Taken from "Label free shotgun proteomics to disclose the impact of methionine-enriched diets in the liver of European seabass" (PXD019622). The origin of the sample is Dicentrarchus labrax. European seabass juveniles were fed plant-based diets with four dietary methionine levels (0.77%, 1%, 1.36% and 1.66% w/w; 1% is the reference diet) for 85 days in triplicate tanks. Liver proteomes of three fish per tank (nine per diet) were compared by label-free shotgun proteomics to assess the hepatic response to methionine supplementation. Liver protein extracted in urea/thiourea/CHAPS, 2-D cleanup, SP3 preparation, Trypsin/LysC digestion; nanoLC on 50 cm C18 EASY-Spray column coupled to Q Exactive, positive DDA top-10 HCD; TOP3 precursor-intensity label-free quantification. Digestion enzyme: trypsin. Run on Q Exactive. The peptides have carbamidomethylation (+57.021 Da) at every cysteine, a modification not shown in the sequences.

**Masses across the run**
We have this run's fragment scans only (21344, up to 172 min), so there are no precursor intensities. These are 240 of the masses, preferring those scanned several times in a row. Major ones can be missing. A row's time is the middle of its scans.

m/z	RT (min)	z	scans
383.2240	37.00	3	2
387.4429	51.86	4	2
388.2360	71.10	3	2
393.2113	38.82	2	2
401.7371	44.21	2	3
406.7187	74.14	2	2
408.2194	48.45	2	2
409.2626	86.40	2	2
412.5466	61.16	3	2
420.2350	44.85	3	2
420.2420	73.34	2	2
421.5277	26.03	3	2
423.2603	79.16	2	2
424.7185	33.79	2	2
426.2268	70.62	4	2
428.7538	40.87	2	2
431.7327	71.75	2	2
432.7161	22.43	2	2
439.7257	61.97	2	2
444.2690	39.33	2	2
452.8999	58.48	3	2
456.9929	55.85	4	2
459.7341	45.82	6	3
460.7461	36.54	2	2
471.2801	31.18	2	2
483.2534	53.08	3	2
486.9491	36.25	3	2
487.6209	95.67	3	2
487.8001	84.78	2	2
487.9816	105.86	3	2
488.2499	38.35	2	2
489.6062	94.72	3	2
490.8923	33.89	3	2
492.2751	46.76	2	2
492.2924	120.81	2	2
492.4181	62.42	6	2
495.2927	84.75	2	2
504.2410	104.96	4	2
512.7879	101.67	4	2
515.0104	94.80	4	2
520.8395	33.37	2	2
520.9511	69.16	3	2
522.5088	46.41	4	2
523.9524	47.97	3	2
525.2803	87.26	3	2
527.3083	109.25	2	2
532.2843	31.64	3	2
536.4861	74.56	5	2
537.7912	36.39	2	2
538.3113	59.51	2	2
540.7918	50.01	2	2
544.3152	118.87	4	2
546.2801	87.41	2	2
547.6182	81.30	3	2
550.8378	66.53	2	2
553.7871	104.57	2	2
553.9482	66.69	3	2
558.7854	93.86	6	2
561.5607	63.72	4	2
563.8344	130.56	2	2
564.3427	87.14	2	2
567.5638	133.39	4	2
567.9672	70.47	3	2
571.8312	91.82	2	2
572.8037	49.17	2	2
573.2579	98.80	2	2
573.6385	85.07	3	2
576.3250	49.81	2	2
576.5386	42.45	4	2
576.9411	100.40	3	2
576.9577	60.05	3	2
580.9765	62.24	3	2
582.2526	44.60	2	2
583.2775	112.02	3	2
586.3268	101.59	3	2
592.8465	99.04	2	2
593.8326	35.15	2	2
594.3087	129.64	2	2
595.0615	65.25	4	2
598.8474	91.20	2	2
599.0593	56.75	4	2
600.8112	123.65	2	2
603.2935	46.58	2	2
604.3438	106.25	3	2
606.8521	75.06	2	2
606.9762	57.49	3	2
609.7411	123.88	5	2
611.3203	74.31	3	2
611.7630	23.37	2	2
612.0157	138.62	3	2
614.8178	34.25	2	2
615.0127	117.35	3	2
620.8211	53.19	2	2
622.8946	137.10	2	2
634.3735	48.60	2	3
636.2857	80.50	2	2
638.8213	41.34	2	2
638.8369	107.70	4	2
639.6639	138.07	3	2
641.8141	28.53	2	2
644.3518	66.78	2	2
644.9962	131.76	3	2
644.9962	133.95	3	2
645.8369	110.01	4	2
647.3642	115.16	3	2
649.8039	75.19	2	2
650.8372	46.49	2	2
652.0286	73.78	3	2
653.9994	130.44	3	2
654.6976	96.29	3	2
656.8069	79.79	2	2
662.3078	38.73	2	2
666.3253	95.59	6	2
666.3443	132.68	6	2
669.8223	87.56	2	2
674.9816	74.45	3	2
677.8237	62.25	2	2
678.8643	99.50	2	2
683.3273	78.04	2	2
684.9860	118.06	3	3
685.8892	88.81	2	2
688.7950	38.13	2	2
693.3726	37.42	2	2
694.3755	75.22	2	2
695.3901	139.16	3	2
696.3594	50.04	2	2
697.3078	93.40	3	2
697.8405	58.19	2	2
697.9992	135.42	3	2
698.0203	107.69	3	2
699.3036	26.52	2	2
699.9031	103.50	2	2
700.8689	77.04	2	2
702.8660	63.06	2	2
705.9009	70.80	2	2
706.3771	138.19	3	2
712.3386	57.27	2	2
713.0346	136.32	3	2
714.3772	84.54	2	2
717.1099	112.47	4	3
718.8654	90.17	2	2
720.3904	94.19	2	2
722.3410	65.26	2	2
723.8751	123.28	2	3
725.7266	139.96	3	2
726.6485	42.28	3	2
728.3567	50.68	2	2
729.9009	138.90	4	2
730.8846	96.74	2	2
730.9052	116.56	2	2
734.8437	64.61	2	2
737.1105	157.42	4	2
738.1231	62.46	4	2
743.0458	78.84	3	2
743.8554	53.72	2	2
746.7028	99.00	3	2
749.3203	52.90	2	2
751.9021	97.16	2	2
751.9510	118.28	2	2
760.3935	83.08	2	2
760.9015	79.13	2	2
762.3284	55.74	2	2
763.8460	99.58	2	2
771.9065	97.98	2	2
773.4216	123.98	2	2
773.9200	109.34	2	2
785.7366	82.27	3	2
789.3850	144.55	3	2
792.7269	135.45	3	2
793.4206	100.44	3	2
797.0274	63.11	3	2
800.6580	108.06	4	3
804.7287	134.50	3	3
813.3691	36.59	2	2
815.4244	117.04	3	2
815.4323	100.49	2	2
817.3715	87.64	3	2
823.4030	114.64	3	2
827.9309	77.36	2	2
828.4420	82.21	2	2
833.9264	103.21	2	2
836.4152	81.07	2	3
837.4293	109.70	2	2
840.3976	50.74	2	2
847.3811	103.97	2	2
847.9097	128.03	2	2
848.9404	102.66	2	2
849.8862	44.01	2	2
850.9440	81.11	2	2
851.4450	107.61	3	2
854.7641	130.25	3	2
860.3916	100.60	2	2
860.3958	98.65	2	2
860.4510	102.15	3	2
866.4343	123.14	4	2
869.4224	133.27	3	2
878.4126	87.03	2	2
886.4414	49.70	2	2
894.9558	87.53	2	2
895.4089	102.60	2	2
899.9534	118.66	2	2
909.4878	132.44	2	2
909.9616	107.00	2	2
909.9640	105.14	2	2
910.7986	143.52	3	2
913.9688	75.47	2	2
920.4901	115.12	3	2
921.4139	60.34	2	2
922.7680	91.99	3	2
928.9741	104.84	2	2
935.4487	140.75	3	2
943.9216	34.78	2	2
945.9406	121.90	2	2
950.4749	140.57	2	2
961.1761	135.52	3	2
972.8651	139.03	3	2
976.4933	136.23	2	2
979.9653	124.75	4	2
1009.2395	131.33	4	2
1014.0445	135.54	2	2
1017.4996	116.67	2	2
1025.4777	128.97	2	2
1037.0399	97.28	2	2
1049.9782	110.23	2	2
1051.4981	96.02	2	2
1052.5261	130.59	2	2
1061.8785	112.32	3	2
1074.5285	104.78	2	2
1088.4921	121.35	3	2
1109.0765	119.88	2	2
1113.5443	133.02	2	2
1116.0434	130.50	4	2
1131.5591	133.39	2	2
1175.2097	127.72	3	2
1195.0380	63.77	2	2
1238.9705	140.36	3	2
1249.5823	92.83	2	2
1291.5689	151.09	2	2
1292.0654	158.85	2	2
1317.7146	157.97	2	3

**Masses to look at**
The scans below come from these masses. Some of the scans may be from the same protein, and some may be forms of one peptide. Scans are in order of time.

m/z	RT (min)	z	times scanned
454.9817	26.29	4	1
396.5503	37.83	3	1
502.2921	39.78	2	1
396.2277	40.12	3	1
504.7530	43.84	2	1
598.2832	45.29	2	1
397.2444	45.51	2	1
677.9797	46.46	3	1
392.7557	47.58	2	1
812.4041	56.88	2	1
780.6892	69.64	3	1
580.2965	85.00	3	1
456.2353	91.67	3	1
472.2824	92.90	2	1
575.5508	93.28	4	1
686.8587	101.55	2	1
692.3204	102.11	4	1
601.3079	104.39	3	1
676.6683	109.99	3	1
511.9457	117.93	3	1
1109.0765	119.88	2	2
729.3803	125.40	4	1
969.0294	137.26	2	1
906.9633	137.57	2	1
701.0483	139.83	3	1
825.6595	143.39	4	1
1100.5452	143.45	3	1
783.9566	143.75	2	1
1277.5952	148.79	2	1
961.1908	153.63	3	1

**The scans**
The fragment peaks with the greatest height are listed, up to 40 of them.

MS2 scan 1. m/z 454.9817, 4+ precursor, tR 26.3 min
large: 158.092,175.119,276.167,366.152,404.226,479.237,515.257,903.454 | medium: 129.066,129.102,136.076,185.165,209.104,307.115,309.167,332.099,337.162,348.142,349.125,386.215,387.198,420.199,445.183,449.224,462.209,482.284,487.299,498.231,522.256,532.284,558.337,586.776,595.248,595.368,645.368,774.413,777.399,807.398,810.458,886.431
Matched peaks:
175.119  y1
276.167  y2
404.226  y3
532.284  y4
645.368  y5
774.413  y6
903.454  y7
366.152  b3
479.237  b4
777.399  b8
522.256  b10²⁺
586.776  b11²⁺
158.092  y1-NH3
386.215  y3-H2O
387.198  y3-NH3
515.257  y4-NH3
886.431  y7-NH3
348.142  b3-H2O
349.125  b3-NH3
462.209  b4-NH3
449.224  b9-NH3²⁺
129.066  GA internal
209.104  AH internal
337.162  GAAH internal
Best match: NNHLVGAAHEELQQTR
Chance of being right: 0.99

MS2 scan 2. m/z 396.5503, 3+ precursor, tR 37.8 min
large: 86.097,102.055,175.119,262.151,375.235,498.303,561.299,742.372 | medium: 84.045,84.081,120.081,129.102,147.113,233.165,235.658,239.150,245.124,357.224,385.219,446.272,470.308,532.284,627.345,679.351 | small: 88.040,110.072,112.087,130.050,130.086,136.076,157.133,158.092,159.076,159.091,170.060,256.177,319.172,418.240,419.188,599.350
Matched peaks:
175.119  y1
262.151  y2
375.235  y3
446.272  y4
561.299  y5
256.177  b2
385.219  b3
498.303  b4
627.345  b5
742.372  b6
158.092  y1-NH3
245.124  y2-NH3
239.150  b2-NH3
120.081  b2-NH3²⁺
357.224  a3
470.308  a4
599.350  a5
84.045  immonium E-H2O
86.097  immonium L/I
88.040  immonium D
102.055  immonium E
112.087  immonium R-NH3
Best match: VRELEDALSR
Chance of being right: 0.99

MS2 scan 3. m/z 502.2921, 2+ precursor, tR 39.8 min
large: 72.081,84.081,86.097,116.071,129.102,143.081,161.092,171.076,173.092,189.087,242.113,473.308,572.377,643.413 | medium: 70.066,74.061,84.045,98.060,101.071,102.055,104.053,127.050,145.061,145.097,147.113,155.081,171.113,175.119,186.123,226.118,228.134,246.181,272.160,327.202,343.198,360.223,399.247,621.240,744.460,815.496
Matched peaks:
147.113  y1
246.181  y2
360.223  y3
473.308  y4
572.377  y5
643.413  y6
744.460  y7
815.496  y8
189.087  b2
129.102  y1-H2O
343.198  y3-NH3
399.247  y8-H2O²⁺
171.076  b2-H2O
242.113  b3-H2O
161.092  a2
145.097  TA-CO internal
155.081  TA-H2O internal
171.113  AV internal
173.092  TA internal
228.134  LN internal
272.160  TAV internal
327.202  VLN internal
72.081  immonium V
74.061  immonium T
84.081  immonium K-NH3
86.097  immonium L/I
Best match: STATAVLNVK
Chance of being right: 0.99

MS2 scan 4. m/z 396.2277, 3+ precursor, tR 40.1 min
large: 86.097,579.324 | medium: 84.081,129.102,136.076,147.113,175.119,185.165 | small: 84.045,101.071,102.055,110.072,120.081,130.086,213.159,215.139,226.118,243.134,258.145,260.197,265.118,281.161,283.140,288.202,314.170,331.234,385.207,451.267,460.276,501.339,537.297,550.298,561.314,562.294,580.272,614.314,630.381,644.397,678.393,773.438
Matched peaks:
147.113  y1
260.197  y2
331.234  y3
460.276  y4
644.397  y6
773.438  y7
451.267  y8²⁺
537.297  y10²⁺
614.314  b6
129.102  y1-H2O
130.086  y1-NH3
258.145  a3
215.139  LE-CO internal
243.134  LE internal
314.170  EAL internal
385.207  ALEA internal
84.045  immonium E-H2O
84.081  immonium K-NH3
86.097  immonium L/I
102.055  immonium E
Best match: IGDKEALEAIK
Chance of being right: 0.99

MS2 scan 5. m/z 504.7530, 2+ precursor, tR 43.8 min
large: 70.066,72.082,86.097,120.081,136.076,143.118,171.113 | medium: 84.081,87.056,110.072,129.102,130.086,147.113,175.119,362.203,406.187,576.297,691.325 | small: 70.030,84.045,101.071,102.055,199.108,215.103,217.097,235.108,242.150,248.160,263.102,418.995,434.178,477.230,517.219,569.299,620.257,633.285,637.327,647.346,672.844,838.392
Matched peaks:
147.113  y1
248.160  y2
362.203  y3
477.230  y4
576.297  y5
691.325  y6
838.392  y7
171.113  b2
129.102  y1-H2O
130.086  y1-NH3
143.118  a2
215.103  DV internal
235.108  FD-CO internal
263.102  FD internal
72.082  immonium V
84.081  immonium K-NH3
87.056  immonium N
120.081  immonium F
Best match: AVFDVDNTK
Chance of being right: 0.99

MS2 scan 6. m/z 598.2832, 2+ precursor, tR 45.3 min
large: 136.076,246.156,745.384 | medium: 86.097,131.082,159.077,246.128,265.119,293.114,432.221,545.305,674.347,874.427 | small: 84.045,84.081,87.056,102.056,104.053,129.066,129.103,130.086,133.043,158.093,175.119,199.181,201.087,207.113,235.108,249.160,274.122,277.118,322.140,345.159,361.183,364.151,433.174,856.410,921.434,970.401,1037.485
Matched peaks:
175.119  y1
246.156  y2
361.183  y3
432.221  y4
545.305  y5
674.347  y6
745.384  y7
874.427  y8
1037.485  y9
159.077  b2
322.140  b3
158.093  y1-NH3
856.410  y8-H2O
433.174  b4-H2O
131.082  a2
201.087  EA internal
207.113  AY-CO internal
235.108  AY internal
265.119  YE-CO internal
293.114  YE internal
364.151  AYE internal
84.045  immonium E-H2O
86.097  immonium L/I
102.056  immonium E
136.076  immonium Y
Best match: SAYEAELADAR
Chance of being right: 0.99

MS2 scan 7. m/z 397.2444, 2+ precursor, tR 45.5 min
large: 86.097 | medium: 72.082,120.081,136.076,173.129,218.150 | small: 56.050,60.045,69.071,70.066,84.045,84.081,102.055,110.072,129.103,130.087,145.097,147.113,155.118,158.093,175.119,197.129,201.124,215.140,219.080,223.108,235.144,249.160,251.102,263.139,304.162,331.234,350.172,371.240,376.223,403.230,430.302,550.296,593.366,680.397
Matched peaks:
147.113  y1
218.150  y2
331.234  y3
430.302  y4
593.366  y5
680.397  y6
201.124  b2
129.103  y1-H2O
130.087  y1-NH3
173.129  a2
223.108  SY-CO internal
235.144  YV-CO internal
251.102  SY internal
263.139  YV internal
350.172  SYV internal
376.223  YVL internal
60.045  immonium S
72.082  immonium V
84.081  immonium K-NH3
86.097  immonium L/I
136.076  immonium Y
Best match: LSYVLAK
Chance of being right: 0.99

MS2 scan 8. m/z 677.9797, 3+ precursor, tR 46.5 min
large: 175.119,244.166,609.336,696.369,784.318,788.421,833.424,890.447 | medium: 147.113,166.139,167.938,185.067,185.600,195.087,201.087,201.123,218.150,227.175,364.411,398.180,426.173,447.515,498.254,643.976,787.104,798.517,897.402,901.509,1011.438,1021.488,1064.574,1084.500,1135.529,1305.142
Matched peaks:
175.119  y1
609.336  y5
696.369  y6
833.424  y7
890.447  y8
1021.488  y9
1135.529  y10
426.173  b4
784.318  b8
897.402  b9
1011.438  b10
398.180  a4
195.087  HG internal
201.123  IS internal
Best match: NSSHGSVDINMGHSSFISR
Chance of being right: 0.99

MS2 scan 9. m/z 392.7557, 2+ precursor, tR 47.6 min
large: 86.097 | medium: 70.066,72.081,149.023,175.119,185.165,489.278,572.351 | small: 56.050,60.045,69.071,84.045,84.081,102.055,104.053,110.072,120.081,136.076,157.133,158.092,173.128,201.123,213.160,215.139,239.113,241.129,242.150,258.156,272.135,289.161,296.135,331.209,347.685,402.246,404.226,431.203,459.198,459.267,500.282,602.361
Matched peaks:
175.119  y1
331.209  y3
459.267  y4
572.351  y5
213.160  b2
158.092  y1-NH3
185.165  a2
242.150  LQ internal
72.081  immonium V
84.045  immonium Q-NH3
86.097  immonium L/I
Best match: LVLQVGR
Chance of being right: 0.45
Lower-ranked matches: LVIQVGR 0.45
Mass alone cannot separate the I and L versions.
Further peaks fit a co-eluting peptide: THGYILSLNR [z=3] - b2 239.113, y2 289.161, b3 296.135, y3 402.246, b4 459.198, y4 489.278, y5 602.361

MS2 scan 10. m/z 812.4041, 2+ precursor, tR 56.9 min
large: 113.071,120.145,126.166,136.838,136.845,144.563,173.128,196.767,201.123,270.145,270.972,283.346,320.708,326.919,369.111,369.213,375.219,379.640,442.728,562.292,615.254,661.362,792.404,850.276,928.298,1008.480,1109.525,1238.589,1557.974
Matched peaks:
562.292  y5
661.362  y6
792.404  y7
1008.480  y9
1109.525  y10
201.123  b2
270.145  b3-H2O
369.213  b4-H2O
173.128  a2
Best match: SISVQTSEMVATNTR
Chance of being right: 0.90

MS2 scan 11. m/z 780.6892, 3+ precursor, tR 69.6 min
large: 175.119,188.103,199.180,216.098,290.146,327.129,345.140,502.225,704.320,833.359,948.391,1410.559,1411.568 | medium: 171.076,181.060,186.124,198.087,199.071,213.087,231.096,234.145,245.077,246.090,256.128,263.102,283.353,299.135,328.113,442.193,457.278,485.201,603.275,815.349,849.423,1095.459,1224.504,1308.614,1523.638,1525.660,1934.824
Matched peaks: none
Best match: not identified

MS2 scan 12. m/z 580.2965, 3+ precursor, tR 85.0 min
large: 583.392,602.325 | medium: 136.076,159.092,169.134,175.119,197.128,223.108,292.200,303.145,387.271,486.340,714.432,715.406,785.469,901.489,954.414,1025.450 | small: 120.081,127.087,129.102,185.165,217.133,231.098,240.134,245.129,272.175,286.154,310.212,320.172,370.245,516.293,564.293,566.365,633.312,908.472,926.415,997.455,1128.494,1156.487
Matched peaks:
175.119  y1
387.271  y3
486.340  y4
583.392  y5
292.200  y5²⁺
714.432  y6
785.469  y7
320.172  b2
564.293  b4
954.414  b7
1025.450  b8
1156.487  b9
370.245  y3-NH3
566.365  y5-NH3
303.145  b2-NH3
926.415  a7
997.455  a8
1128.494  a9
169.134  PV-CO internal
197.128  PV internal
217.133  PF-CO internal
231.098  TE internal
245.129  PF internal
310.212  PVL internal
120.081  immonium F
136.076  immonium Y
Best match: YRPFCTEAMPVLVR
Chance of being right: 0.99

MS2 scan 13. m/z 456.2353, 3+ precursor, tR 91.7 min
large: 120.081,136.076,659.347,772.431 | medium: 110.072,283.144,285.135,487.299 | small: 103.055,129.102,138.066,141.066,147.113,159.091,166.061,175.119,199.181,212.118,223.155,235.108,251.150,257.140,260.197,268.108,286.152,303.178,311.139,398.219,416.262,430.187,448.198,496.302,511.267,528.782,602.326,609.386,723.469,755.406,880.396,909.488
Matched peaks:
175.119  y1
303.178  y2
416.262  y3
487.299  y4
602.326  y5
659.347  y6
772.431  y7
909.488  y8
528.782  y9²⁺
311.139  b2
880.396  b7
286.152  y2-NH3
755.406  y7-NH3
283.144  a2
223.155  HL-CO internal
251.150  HL internal
257.140  FH-CO internal
285.135  FH internal
398.219  FHL internal
448.198  YFH internal
110.072  immonium H
120.081  immonium F
136.076  immonium Y
Best match: FYFHLGDALQR
Chance of being right: 0.99

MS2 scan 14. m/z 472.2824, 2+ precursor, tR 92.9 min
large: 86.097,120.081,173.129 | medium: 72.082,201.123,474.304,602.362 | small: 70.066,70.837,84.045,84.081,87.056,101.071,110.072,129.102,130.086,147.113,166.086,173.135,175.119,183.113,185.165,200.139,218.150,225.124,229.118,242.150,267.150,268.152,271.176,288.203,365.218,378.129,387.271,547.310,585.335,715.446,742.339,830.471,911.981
Matched peaks:
175.119  y1
288.203  y2
387.271  y3
474.304  y4
602.362  y5
715.446  y6
830.471  y7
229.118  b2
271.176  y2-NH3
585.335  y5-NH3
201.123  a2
242.150  LQ internal
72.082  immonium V
84.045  immonium Q-NH3
86.097  immonium L/I
101.071  immonium Q
Best match: LDLQSVLR
Chance of being right: 0.99

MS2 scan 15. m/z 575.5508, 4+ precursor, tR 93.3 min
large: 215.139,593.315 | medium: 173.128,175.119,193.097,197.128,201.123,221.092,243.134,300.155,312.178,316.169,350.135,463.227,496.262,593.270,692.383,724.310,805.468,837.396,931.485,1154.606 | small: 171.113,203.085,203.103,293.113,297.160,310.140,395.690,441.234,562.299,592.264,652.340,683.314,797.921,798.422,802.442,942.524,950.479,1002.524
Matched peaks:
175.119  y1
312.178  y2
496.262  y4
593.315  y5
297.160  y5²⁺
692.383  y6
805.468  y7
942.524  y8
1154.606  y10
797.921  y14²⁺
243.134  b2
300.155  b3
592.264  b5
215.139  a2
193.097  GY-CO internal
197.128  VP internal
221.092  GY internal
293.113  YE internal
350.135  EGY internal
441.234  ELPT internal
463.227  LPDH internal
562.299  PDHLV internal
798.422  y14²⁺ iso1
Best match: LEGYELPTELPDHLVPPSHR
Chance of being right: 0.99

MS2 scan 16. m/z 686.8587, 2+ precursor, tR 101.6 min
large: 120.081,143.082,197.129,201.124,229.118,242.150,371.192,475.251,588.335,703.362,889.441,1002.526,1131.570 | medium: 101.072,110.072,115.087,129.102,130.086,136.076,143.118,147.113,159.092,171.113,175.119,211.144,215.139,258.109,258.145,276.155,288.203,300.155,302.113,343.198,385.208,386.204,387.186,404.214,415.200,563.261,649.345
Matched peaks:
147.113  y1
276.155  y2
404.214  y3
475.251  y4
588.335  y5
703.362  y6
889.441  y7
1002.526  y8
1131.570  y9
143.082  b2
242.150  b3
371.192  b4
129.102  y1-H2O
130.086  y1-NH3
258.145  y2-H2O
386.204  y3-H2O
387.186  y3-NH3
115.087  a2
343.198  a4
143.118  AV-CO internal
171.113  AV internal
201.124  VE-CO internal
229.118  VE internal
258.109  QE internal
300.155  AVE internal
302.113  WD internal
415.200  LWD internal
101.072  immonium Q
159.092  immonium W
Best match: AAVELWDIAQEK
Chance of being right: 0.99

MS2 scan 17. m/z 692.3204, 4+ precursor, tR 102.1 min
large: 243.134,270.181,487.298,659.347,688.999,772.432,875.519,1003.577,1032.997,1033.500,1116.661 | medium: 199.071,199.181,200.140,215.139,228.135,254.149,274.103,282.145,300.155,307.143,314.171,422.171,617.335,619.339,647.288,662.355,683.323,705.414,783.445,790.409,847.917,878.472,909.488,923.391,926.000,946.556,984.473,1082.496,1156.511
Compared with scan 13, this peptide measures about 1399.57 Da heavier. The peaks in common include that scan's y4, y6, y7 and y8.
Matched peaks:
487.298  y4
659.347  y6
772.432  y7
909.488  y8
790.409  y13²⁺
847.917  y14²⁺
984.473  y17²⁺
1032.997  y18²⁺
688.999  y18³⁺
300.155  b3
282.145  b3-H2O
274.103  ESG internal
1033.500  y18²⁺ iso1
Best match: EGLESGEPGTDDGRFYFHLGDALQR
Chance of being right: 0.90

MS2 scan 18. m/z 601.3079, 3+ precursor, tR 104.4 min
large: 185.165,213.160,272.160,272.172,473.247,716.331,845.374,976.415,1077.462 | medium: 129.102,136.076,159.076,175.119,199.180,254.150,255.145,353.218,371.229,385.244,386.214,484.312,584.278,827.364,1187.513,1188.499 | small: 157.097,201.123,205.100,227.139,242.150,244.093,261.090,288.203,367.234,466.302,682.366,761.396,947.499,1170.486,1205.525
Matched peaks:
175.119  y1
272.172  y2
386.214  y3
473.247  y4
716.331  y6
845.374  y7
976.415  y8
1077.462  y9
1205.525  y10
213.160  b2
371.229  b4
484.312  b5
255.145  y2-NH3
584.278  y5-NH3
827.364  y7-H2O
1187.513  y10-H2O
1188.499  y10-NH3
353.218  b4-H2O
466.302  b5-H2O
185.165  a2
159.076  SA internal
201.123  IS internal
242.150  LQ internal
244.093  DQ internal
254.150  ISA-H2O internal
261.090  ME internal
272.160  ISA internal
385.244  ISAL internal
Best match: VISALLQTMEDQSNPR
Chance of being right: 0.99

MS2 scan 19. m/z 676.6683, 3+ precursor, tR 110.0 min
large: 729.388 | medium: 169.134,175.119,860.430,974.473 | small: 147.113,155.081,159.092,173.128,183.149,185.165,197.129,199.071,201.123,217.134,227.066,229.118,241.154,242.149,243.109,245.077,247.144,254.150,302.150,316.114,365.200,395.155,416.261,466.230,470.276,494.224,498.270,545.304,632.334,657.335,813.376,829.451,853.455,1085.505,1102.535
Matched peaks:
175.119  y1
416.261  y3
545.304  y4
632.334  y5
729.388  y6
365.200  y6²⁺
860.430  y7
974.473  y8
1102.535  y9
245.077  b2
316.114  b3
813.376  b8
1085.505  y9-NH3
227.066  b2-H2O
395.155  b4-H2O
494.224  b5-H2O
155.081  GP internal
169.134  PV-CO internal
197.129  PV internal
242.149  LQ internal
243.109  QN internal
254.150  PVG internal
302.150  GPF internal
498.270  PVGPF internal
Best match: EDAPVGPFLQNMPSEQIR
Chance of being right: 0.99

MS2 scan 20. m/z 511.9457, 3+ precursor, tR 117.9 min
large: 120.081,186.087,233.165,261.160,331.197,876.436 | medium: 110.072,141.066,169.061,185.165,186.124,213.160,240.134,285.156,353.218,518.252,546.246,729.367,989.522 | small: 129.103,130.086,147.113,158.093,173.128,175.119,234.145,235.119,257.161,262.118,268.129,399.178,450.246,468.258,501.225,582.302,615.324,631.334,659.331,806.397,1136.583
Matched peaks:
147.113  y1
234.145  y2
331.197  y3
468.258  y4
615.324  y5
729.367  y6
876.436  y7
989.522  y8
1136.583  y9
186.087  b2
285.156  b3
129.103  y1-H2O
130.086  y1-NH3
450.246  y4-H2O
169.061  b2-NH3
268.129  b3-NH3
158.093  a2
257.161  a3
185.165  VL-CO internal
213.160  VL internal
233.165  LF-CO internal
235.119  HP internal
261.160  LF internal
262.118  FN internal
399.178  NFH internal
546.246  FNFH internal
110.072  immonium H
120.081  immonium F
Best match: ANVLFIFNFHPSK
Chance of being right: 0.99

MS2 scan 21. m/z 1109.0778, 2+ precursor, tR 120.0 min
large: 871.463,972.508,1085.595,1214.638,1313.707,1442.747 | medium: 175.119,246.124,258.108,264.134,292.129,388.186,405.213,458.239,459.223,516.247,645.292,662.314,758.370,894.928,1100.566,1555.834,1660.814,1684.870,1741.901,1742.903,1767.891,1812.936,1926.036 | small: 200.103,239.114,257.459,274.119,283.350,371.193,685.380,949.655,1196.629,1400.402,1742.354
Matched peaks:
175.119  y1
871.463  y8
972.508  y9
1085.595  y10
1214.638  y11
1313.707  y12
1442.747  y13
1555.834  y14
1684.870  y15
1741.901  y16
1812.936  y17
292.129  b2
405.213  b3
662.314  b6
1196.629  y11-H2O
274.119  b2-H2O
388.186  b3-NH3
458.239  b4-H2O
459.223  b4-NH3
516.247  b5-NH3
645.292  b6-NH3
758.370  b7-NH3
264.134  a2
1100.566  precursor-NH3²⁺
258.108  AGE internal
371.193  LAGE internal
1742.903  y16 iso1
Best match: QYLAGELEVELTPQGTLAER
Chance of being right: 0.99

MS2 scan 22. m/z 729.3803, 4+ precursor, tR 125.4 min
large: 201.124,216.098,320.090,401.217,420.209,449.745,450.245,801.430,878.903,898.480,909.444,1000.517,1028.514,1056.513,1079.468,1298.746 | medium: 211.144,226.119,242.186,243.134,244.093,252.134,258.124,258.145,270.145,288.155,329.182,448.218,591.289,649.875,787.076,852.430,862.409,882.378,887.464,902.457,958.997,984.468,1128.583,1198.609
Matched peaks:
591.289  y6
801.430  y8
401.217  y8²⁺
898.480  y9
449.745  y9²⁺
201.124  b2
288.155  b3
852.430  b23³⁺
270.145  b3-H2O
450.245  y9²⁺ iso1
Best match: SLSISCKEELEAIRDALTPPLACAAAK
Chance of being right: 0.60

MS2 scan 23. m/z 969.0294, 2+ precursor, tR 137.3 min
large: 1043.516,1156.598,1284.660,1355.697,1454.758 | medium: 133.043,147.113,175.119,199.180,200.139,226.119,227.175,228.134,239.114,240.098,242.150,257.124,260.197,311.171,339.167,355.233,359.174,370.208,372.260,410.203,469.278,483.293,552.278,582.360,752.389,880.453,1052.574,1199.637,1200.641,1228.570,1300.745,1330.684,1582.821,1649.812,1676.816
Matched peaks:
175.119  y1
552.278  y4
752.389  y6
880.453  y7
1043.516  y8
1156.598  y9
1284.660  y10
1355.697  y11
1454.758  y12
1582.821  y13
227.175  b2
355.233  b3
483.293  b4
582.360  b5
199.180  a2
200.139  QV-CO internal
228.134  QV internal
242.150  LQ internal
257.124  QQ internal
370.208  LQQ internal
469.278  LQQV internal
Best match: LLQQVAQIYQSIEFTR
Chance of being right: 0.99
Further peaks fit a co-eluting peptide: ELNTRPLEVFMCSVLK [z=2] - y1 147.113, y2 260.197, b9 1052.574, b10 1199.637, b11 1330.684, b14 1676.816

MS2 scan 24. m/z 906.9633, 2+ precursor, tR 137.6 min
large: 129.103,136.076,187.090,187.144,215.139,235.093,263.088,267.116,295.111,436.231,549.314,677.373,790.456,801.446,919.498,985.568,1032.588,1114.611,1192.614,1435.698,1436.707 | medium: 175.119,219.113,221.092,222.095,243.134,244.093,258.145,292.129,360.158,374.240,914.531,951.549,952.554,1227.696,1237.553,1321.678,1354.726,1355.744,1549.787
Matched peaks:
374.240  y3
801.446  y7
914.531  y8
985.568  y9
1114.611  y10
1227.696  y11
1355.744  y13
295.111  b2
129.103  y1-H2O
258.145  y2-NH3
267.116  a2
292.129  YGA internal
136.076  immonium Y
Best match: MYYGALEAIEANLVQK
Chance of being right: 0.99
Further peaks fit a co-eluting peptide: MMLDQCLELQLFNR [z=2] - y1 175.119, b2 263.088, y3 436.231, y4 549.314, y5 677.373, y6 790.456, y7 919.498, y8 1032.588, y9 1192.614, y11 1435.698

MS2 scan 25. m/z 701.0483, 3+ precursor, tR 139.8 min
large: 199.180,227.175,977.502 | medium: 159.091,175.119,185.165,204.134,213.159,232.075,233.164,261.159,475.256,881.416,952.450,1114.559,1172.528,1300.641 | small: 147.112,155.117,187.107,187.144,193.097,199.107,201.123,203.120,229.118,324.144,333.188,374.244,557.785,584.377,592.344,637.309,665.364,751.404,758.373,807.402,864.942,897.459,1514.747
Matched peaks:
175.119  y1
751.404  y6
977.502  y8
1114.559  y9
557.785  y9²⁺
1300.641  y10
1514.747  y12
807.402  y13²⁺
227.175  b2
374.244  b3
199.180  a2
185.165  IV-CO internal
213.159  IV internal
233.164  IF-CO internal
261.159  IF internal
324.144  WH internal
475.256  FIVD internal
159.091  immonium W
Best match: LIFIVDVWHPELTAYQR picked at isotope +1
Chance of being right: 0.99

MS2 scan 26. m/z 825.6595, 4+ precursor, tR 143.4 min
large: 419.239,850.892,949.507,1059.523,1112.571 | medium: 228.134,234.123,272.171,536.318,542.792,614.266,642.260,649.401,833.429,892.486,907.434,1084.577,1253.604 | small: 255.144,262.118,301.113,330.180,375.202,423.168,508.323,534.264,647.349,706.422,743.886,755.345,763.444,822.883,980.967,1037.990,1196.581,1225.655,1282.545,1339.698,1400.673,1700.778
Matched peaks:
272.171  y2
419.239  y3
534.264  y4
647.349  y5
833.429  y6
1059.523  y8
1196.581  y9
1253.604  y10
1400.673  y11
1700.778  y14
850.892  y14²⁺
907.434  y15²⁺
980.967  y16²⁺
1037.990  y17²⁺
536.318  b5
649.401  b6
706.422  b7
763.444  b8
892.486  b9
949.507  b10
1112.571  b11
1225.655  b12
1339.698  b13
743.886  b14²⁺
255.144  y2-NH3
508.323  a5
1084.577  a11
228.134  LN internal
234.123  NF-CO internal
262.118  NF internal
301.113  GNE internal
375.202  LNF internal
Best match: LLTHALGGEGYLNFIGNEFGHPEWLDFPR
Chance of being right: 0.99

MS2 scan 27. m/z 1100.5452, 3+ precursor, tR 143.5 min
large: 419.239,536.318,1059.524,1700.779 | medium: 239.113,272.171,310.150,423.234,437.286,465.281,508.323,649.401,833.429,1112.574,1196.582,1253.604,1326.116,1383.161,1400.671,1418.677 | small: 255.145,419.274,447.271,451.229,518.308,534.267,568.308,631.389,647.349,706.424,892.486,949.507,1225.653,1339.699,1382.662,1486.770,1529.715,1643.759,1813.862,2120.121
The same neutral mass as scan 26, at another charge and at about the same time. The peaks in common include that scan's y4, y5, y6, y8, y9, y10, y11 and y14.
Matched peaks:
272.171  y2
419.239  y3
534.267  y4
647.349  y5
833.429  y6
1059.524  y8
1196.582  y9
1253.604  y10
1400.671  y11
1529.715  y12
1643.759  y13
1700.779  y14
1813.862  y15
1326.116  y23²⁺
1382.662  y24²⁺
465.281  b4
536.318  b5
649.401  b6
706.424  b7
892.486  b9
949.507  b10
1112.574  b11
1225.653  b12
1339.699  b13
1486.770  b14
255.145  y2-NH3
447.271  b4-H2O
518.308  b5-H2O
631.389  b6-H2O
437.286  a4
508.323  a5
239.113  TH internal
310.150  THA internal
423.234  LTHA internal
1383.161  y24²⁺ iso1
Best match: LLTHALGGEGYLNFIGNEFGHPEWLDFPR
Chance of being right: 0.99

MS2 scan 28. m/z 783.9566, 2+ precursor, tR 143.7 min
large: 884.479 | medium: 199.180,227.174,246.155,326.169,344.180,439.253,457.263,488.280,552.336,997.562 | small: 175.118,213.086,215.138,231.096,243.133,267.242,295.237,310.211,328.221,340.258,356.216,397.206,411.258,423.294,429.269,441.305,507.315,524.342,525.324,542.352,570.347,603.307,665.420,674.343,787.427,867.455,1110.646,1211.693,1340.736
Matched peaks: none
Best match: no peptide assigned

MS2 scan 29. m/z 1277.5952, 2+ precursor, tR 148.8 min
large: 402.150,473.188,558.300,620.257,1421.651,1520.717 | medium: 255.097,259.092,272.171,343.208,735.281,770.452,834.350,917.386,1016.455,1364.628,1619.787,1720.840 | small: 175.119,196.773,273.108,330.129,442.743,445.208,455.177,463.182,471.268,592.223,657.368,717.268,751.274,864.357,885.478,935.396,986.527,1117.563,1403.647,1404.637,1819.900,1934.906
Matched peaks:
175.119  y1
272.171  y2
343.208  y3
471.268  y4
558.300  y5
657.368  y6
770.452  y7
885.478  y8
986.527  y9
1117.563  y10
1364.628  y12
1421.651  y13
1520.717  y14
1619.787  y15
1720.840  y16
1819.900  y17
273.108  b2
402.150  b3
473.188  b4
620.257  b5
735.281  b6
834.350  b7
935.396  b8
1403.647  y13-H2O
255.097  b2-H2O
455.177  b4-H2O
717.268  b6-H2O
917.386  b8-H2O
1016.455  b9-H2O
259.092  EE internal
330.129  EEA internal
463.182  EAFD internal
Best match: [Acetyl]-TEEAFDVTVVGSCMTDLVSQAPR
Chance of being right: 0.99

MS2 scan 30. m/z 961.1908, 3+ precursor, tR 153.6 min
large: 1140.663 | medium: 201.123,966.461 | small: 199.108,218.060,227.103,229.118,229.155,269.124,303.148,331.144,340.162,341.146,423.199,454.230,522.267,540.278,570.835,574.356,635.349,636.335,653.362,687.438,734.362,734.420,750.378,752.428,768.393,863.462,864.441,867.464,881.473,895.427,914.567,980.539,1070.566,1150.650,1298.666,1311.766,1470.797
Matched peaks:
574.356  y5
687.438  y6
914.567  y8
1140.663  y10
570.835  y10²⁺
1470.797  y13
229.118  b2
768.393  b8
881.473  b9
980.539  b10
1298.666  b14
750.378  b8-H2O
863.462  b9-H2O
864.441  b9-NH3
201.123  a2
199.108  PE-CO internal
218.060  CG internal
227.103  PE internal
269.124  PNG internal
331.144  GLC internal
340.162  PNGA internal
341.146  PEN internal
454.230  IPEN internal
540.278  PNGATV internal
Best match: DIPNGATVLVGGFGLCGIPENLINSLLK
Chance of being right: 0.90

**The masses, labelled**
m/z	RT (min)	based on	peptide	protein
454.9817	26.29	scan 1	NNHLVGAAHEELQQTR	Lamin A/C (A0A8C4EMZ1)
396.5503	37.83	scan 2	VRELEDALSR	Lamin A/C (A0A8C4EMZ1)
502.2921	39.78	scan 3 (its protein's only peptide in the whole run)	STATAVLNVK	Ig-like domain-containing protein (A0A8C4IK33) (rests on one peptide)
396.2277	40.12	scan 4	IGDKEALEAIK	aspg
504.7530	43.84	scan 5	AVFDVDNTK	oxct1a
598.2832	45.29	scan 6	SAYEAELADAR	Lamin A/C (A0A8C4EMZ1)
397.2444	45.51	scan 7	LSYVLAK	aspg
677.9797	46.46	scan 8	NSSHGSVDINMGHSSFISR	foxk1
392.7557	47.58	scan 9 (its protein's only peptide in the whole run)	LVLQVGR (I or L uncertain)	AIG1-type G domain-containing protein (A0A8C4HA38) (rests on one peptide)
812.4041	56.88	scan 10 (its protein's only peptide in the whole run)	SISVQTSEMVATNTR	bltp3b (rests on one peptide)
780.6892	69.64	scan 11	no label	-
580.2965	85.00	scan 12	YRPFCTEAMPVLVR	kpnb3
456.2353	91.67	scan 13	FYFHLGDALQR	Aspartyl/asparaginyl beta-hydroxylase (A0A8P4GI56)
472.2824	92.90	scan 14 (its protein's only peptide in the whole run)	LDLQSVLR	TBC1 domain family member 15 (A0A8C4I7T9) (rests on one peptide)
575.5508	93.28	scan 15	LEGYELPTELPDHLVPPSHR	ehd4
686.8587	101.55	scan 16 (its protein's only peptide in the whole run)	AAVELWDIAQEK	blvra (rests on one peptide)
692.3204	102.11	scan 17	EGLESGEPGTDDGRFYFHLGDALQR	Aspartyl/asparaginyl beta-hydroxylase (A0A8P4GI56)
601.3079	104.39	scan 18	VISALLQTMEDQSNPR	kpnb3
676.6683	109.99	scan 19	EDAPVGPFLQNMPSEQIR	EIF3A
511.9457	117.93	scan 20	ANVLFIFNFHPSK	gbe1b
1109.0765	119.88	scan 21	QYLAGELEVELTPQGTLAER	oxct1a
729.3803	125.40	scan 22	SLSISCKEELEAIRDALTPPLACAAAK (uncertain)	aspg, if the peptide is right
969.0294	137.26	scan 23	LLQQVAQIYQSIEFTR	EIF3A
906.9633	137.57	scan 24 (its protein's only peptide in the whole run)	MYYGALEAIEANLVQK	alpha-1,2-Mannosidase (A0A8C4E4G3) (rests on one peptide)
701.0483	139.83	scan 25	LIFIVDVWHPELTAYQR picked at isotope +1	Aspartyl/asparaginyl beta-hydroxylase (A0A8P4GI56)
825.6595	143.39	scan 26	LLTHALGGEGYLNFIGNEFGHPEWLDFPR	gbe1b
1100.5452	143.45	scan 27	LLTHALGGEGYLNFIGNEFGHPEWLDFPR	gbe1b
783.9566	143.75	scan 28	no label	-
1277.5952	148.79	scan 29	[Acetyl]-TEEAFDVTVVGSCMTDLVSQAPR	RBKS
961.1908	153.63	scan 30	DIPNGATVLVGGFGLCGIPENLINSLLK	oxct1a

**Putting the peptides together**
- Scans 1, 2 and 6: 3 peptides of Lamin A/C (LOC127367327, A0A8C4EMZ1). These scans cover residues 75-85, 277-292 and 316-325 of its 654 residues.
- Scans 4 and 7: 2 peptides of asparaginase (aspg, A0A8C4E4Y2). These scans cover residues 399-405 and 475-485 of its 655 residues. Scan 22 may belong here too.
- Scans 5, 21 and 30: 3 peptides of Succinyl-CoA:3-ketoacid-coenzyme A transferase (oxct1a, A0A8C4H571). These scans cover residues 64-91, 137-156 and 486-494 of its 530 residues.
- Scans 12 and 18: 2 peptides of Importin-5 (kpnb3, A0A8C4IUE8). These scans cover residues 438-453 and 936-949 of its 1093 residues.
- Scans 13, 17 and 25: 3 peptides of Aspartyl/asparaginyl beta-hydroxylase (unm_hu7910, A0A8P4GI56). These scans cover residues 499-523 and 722-738 of its 744 residues.
- Scans 19 and 23: 2 peptides of Eukaryotic translation initiation factor 3 subunit A (EIF3A, A0A8C4EDK6). These scans cover residues 439-454 and 503-520 of its 1242 residues.
- Scans 20, 26 and 27: 2 peptides of 1,4-alpha-glucan branching enzyme (gbe1b, A0A8C4IFB1). These scans cover residues 510-538 and 604-616 of its 689 residues.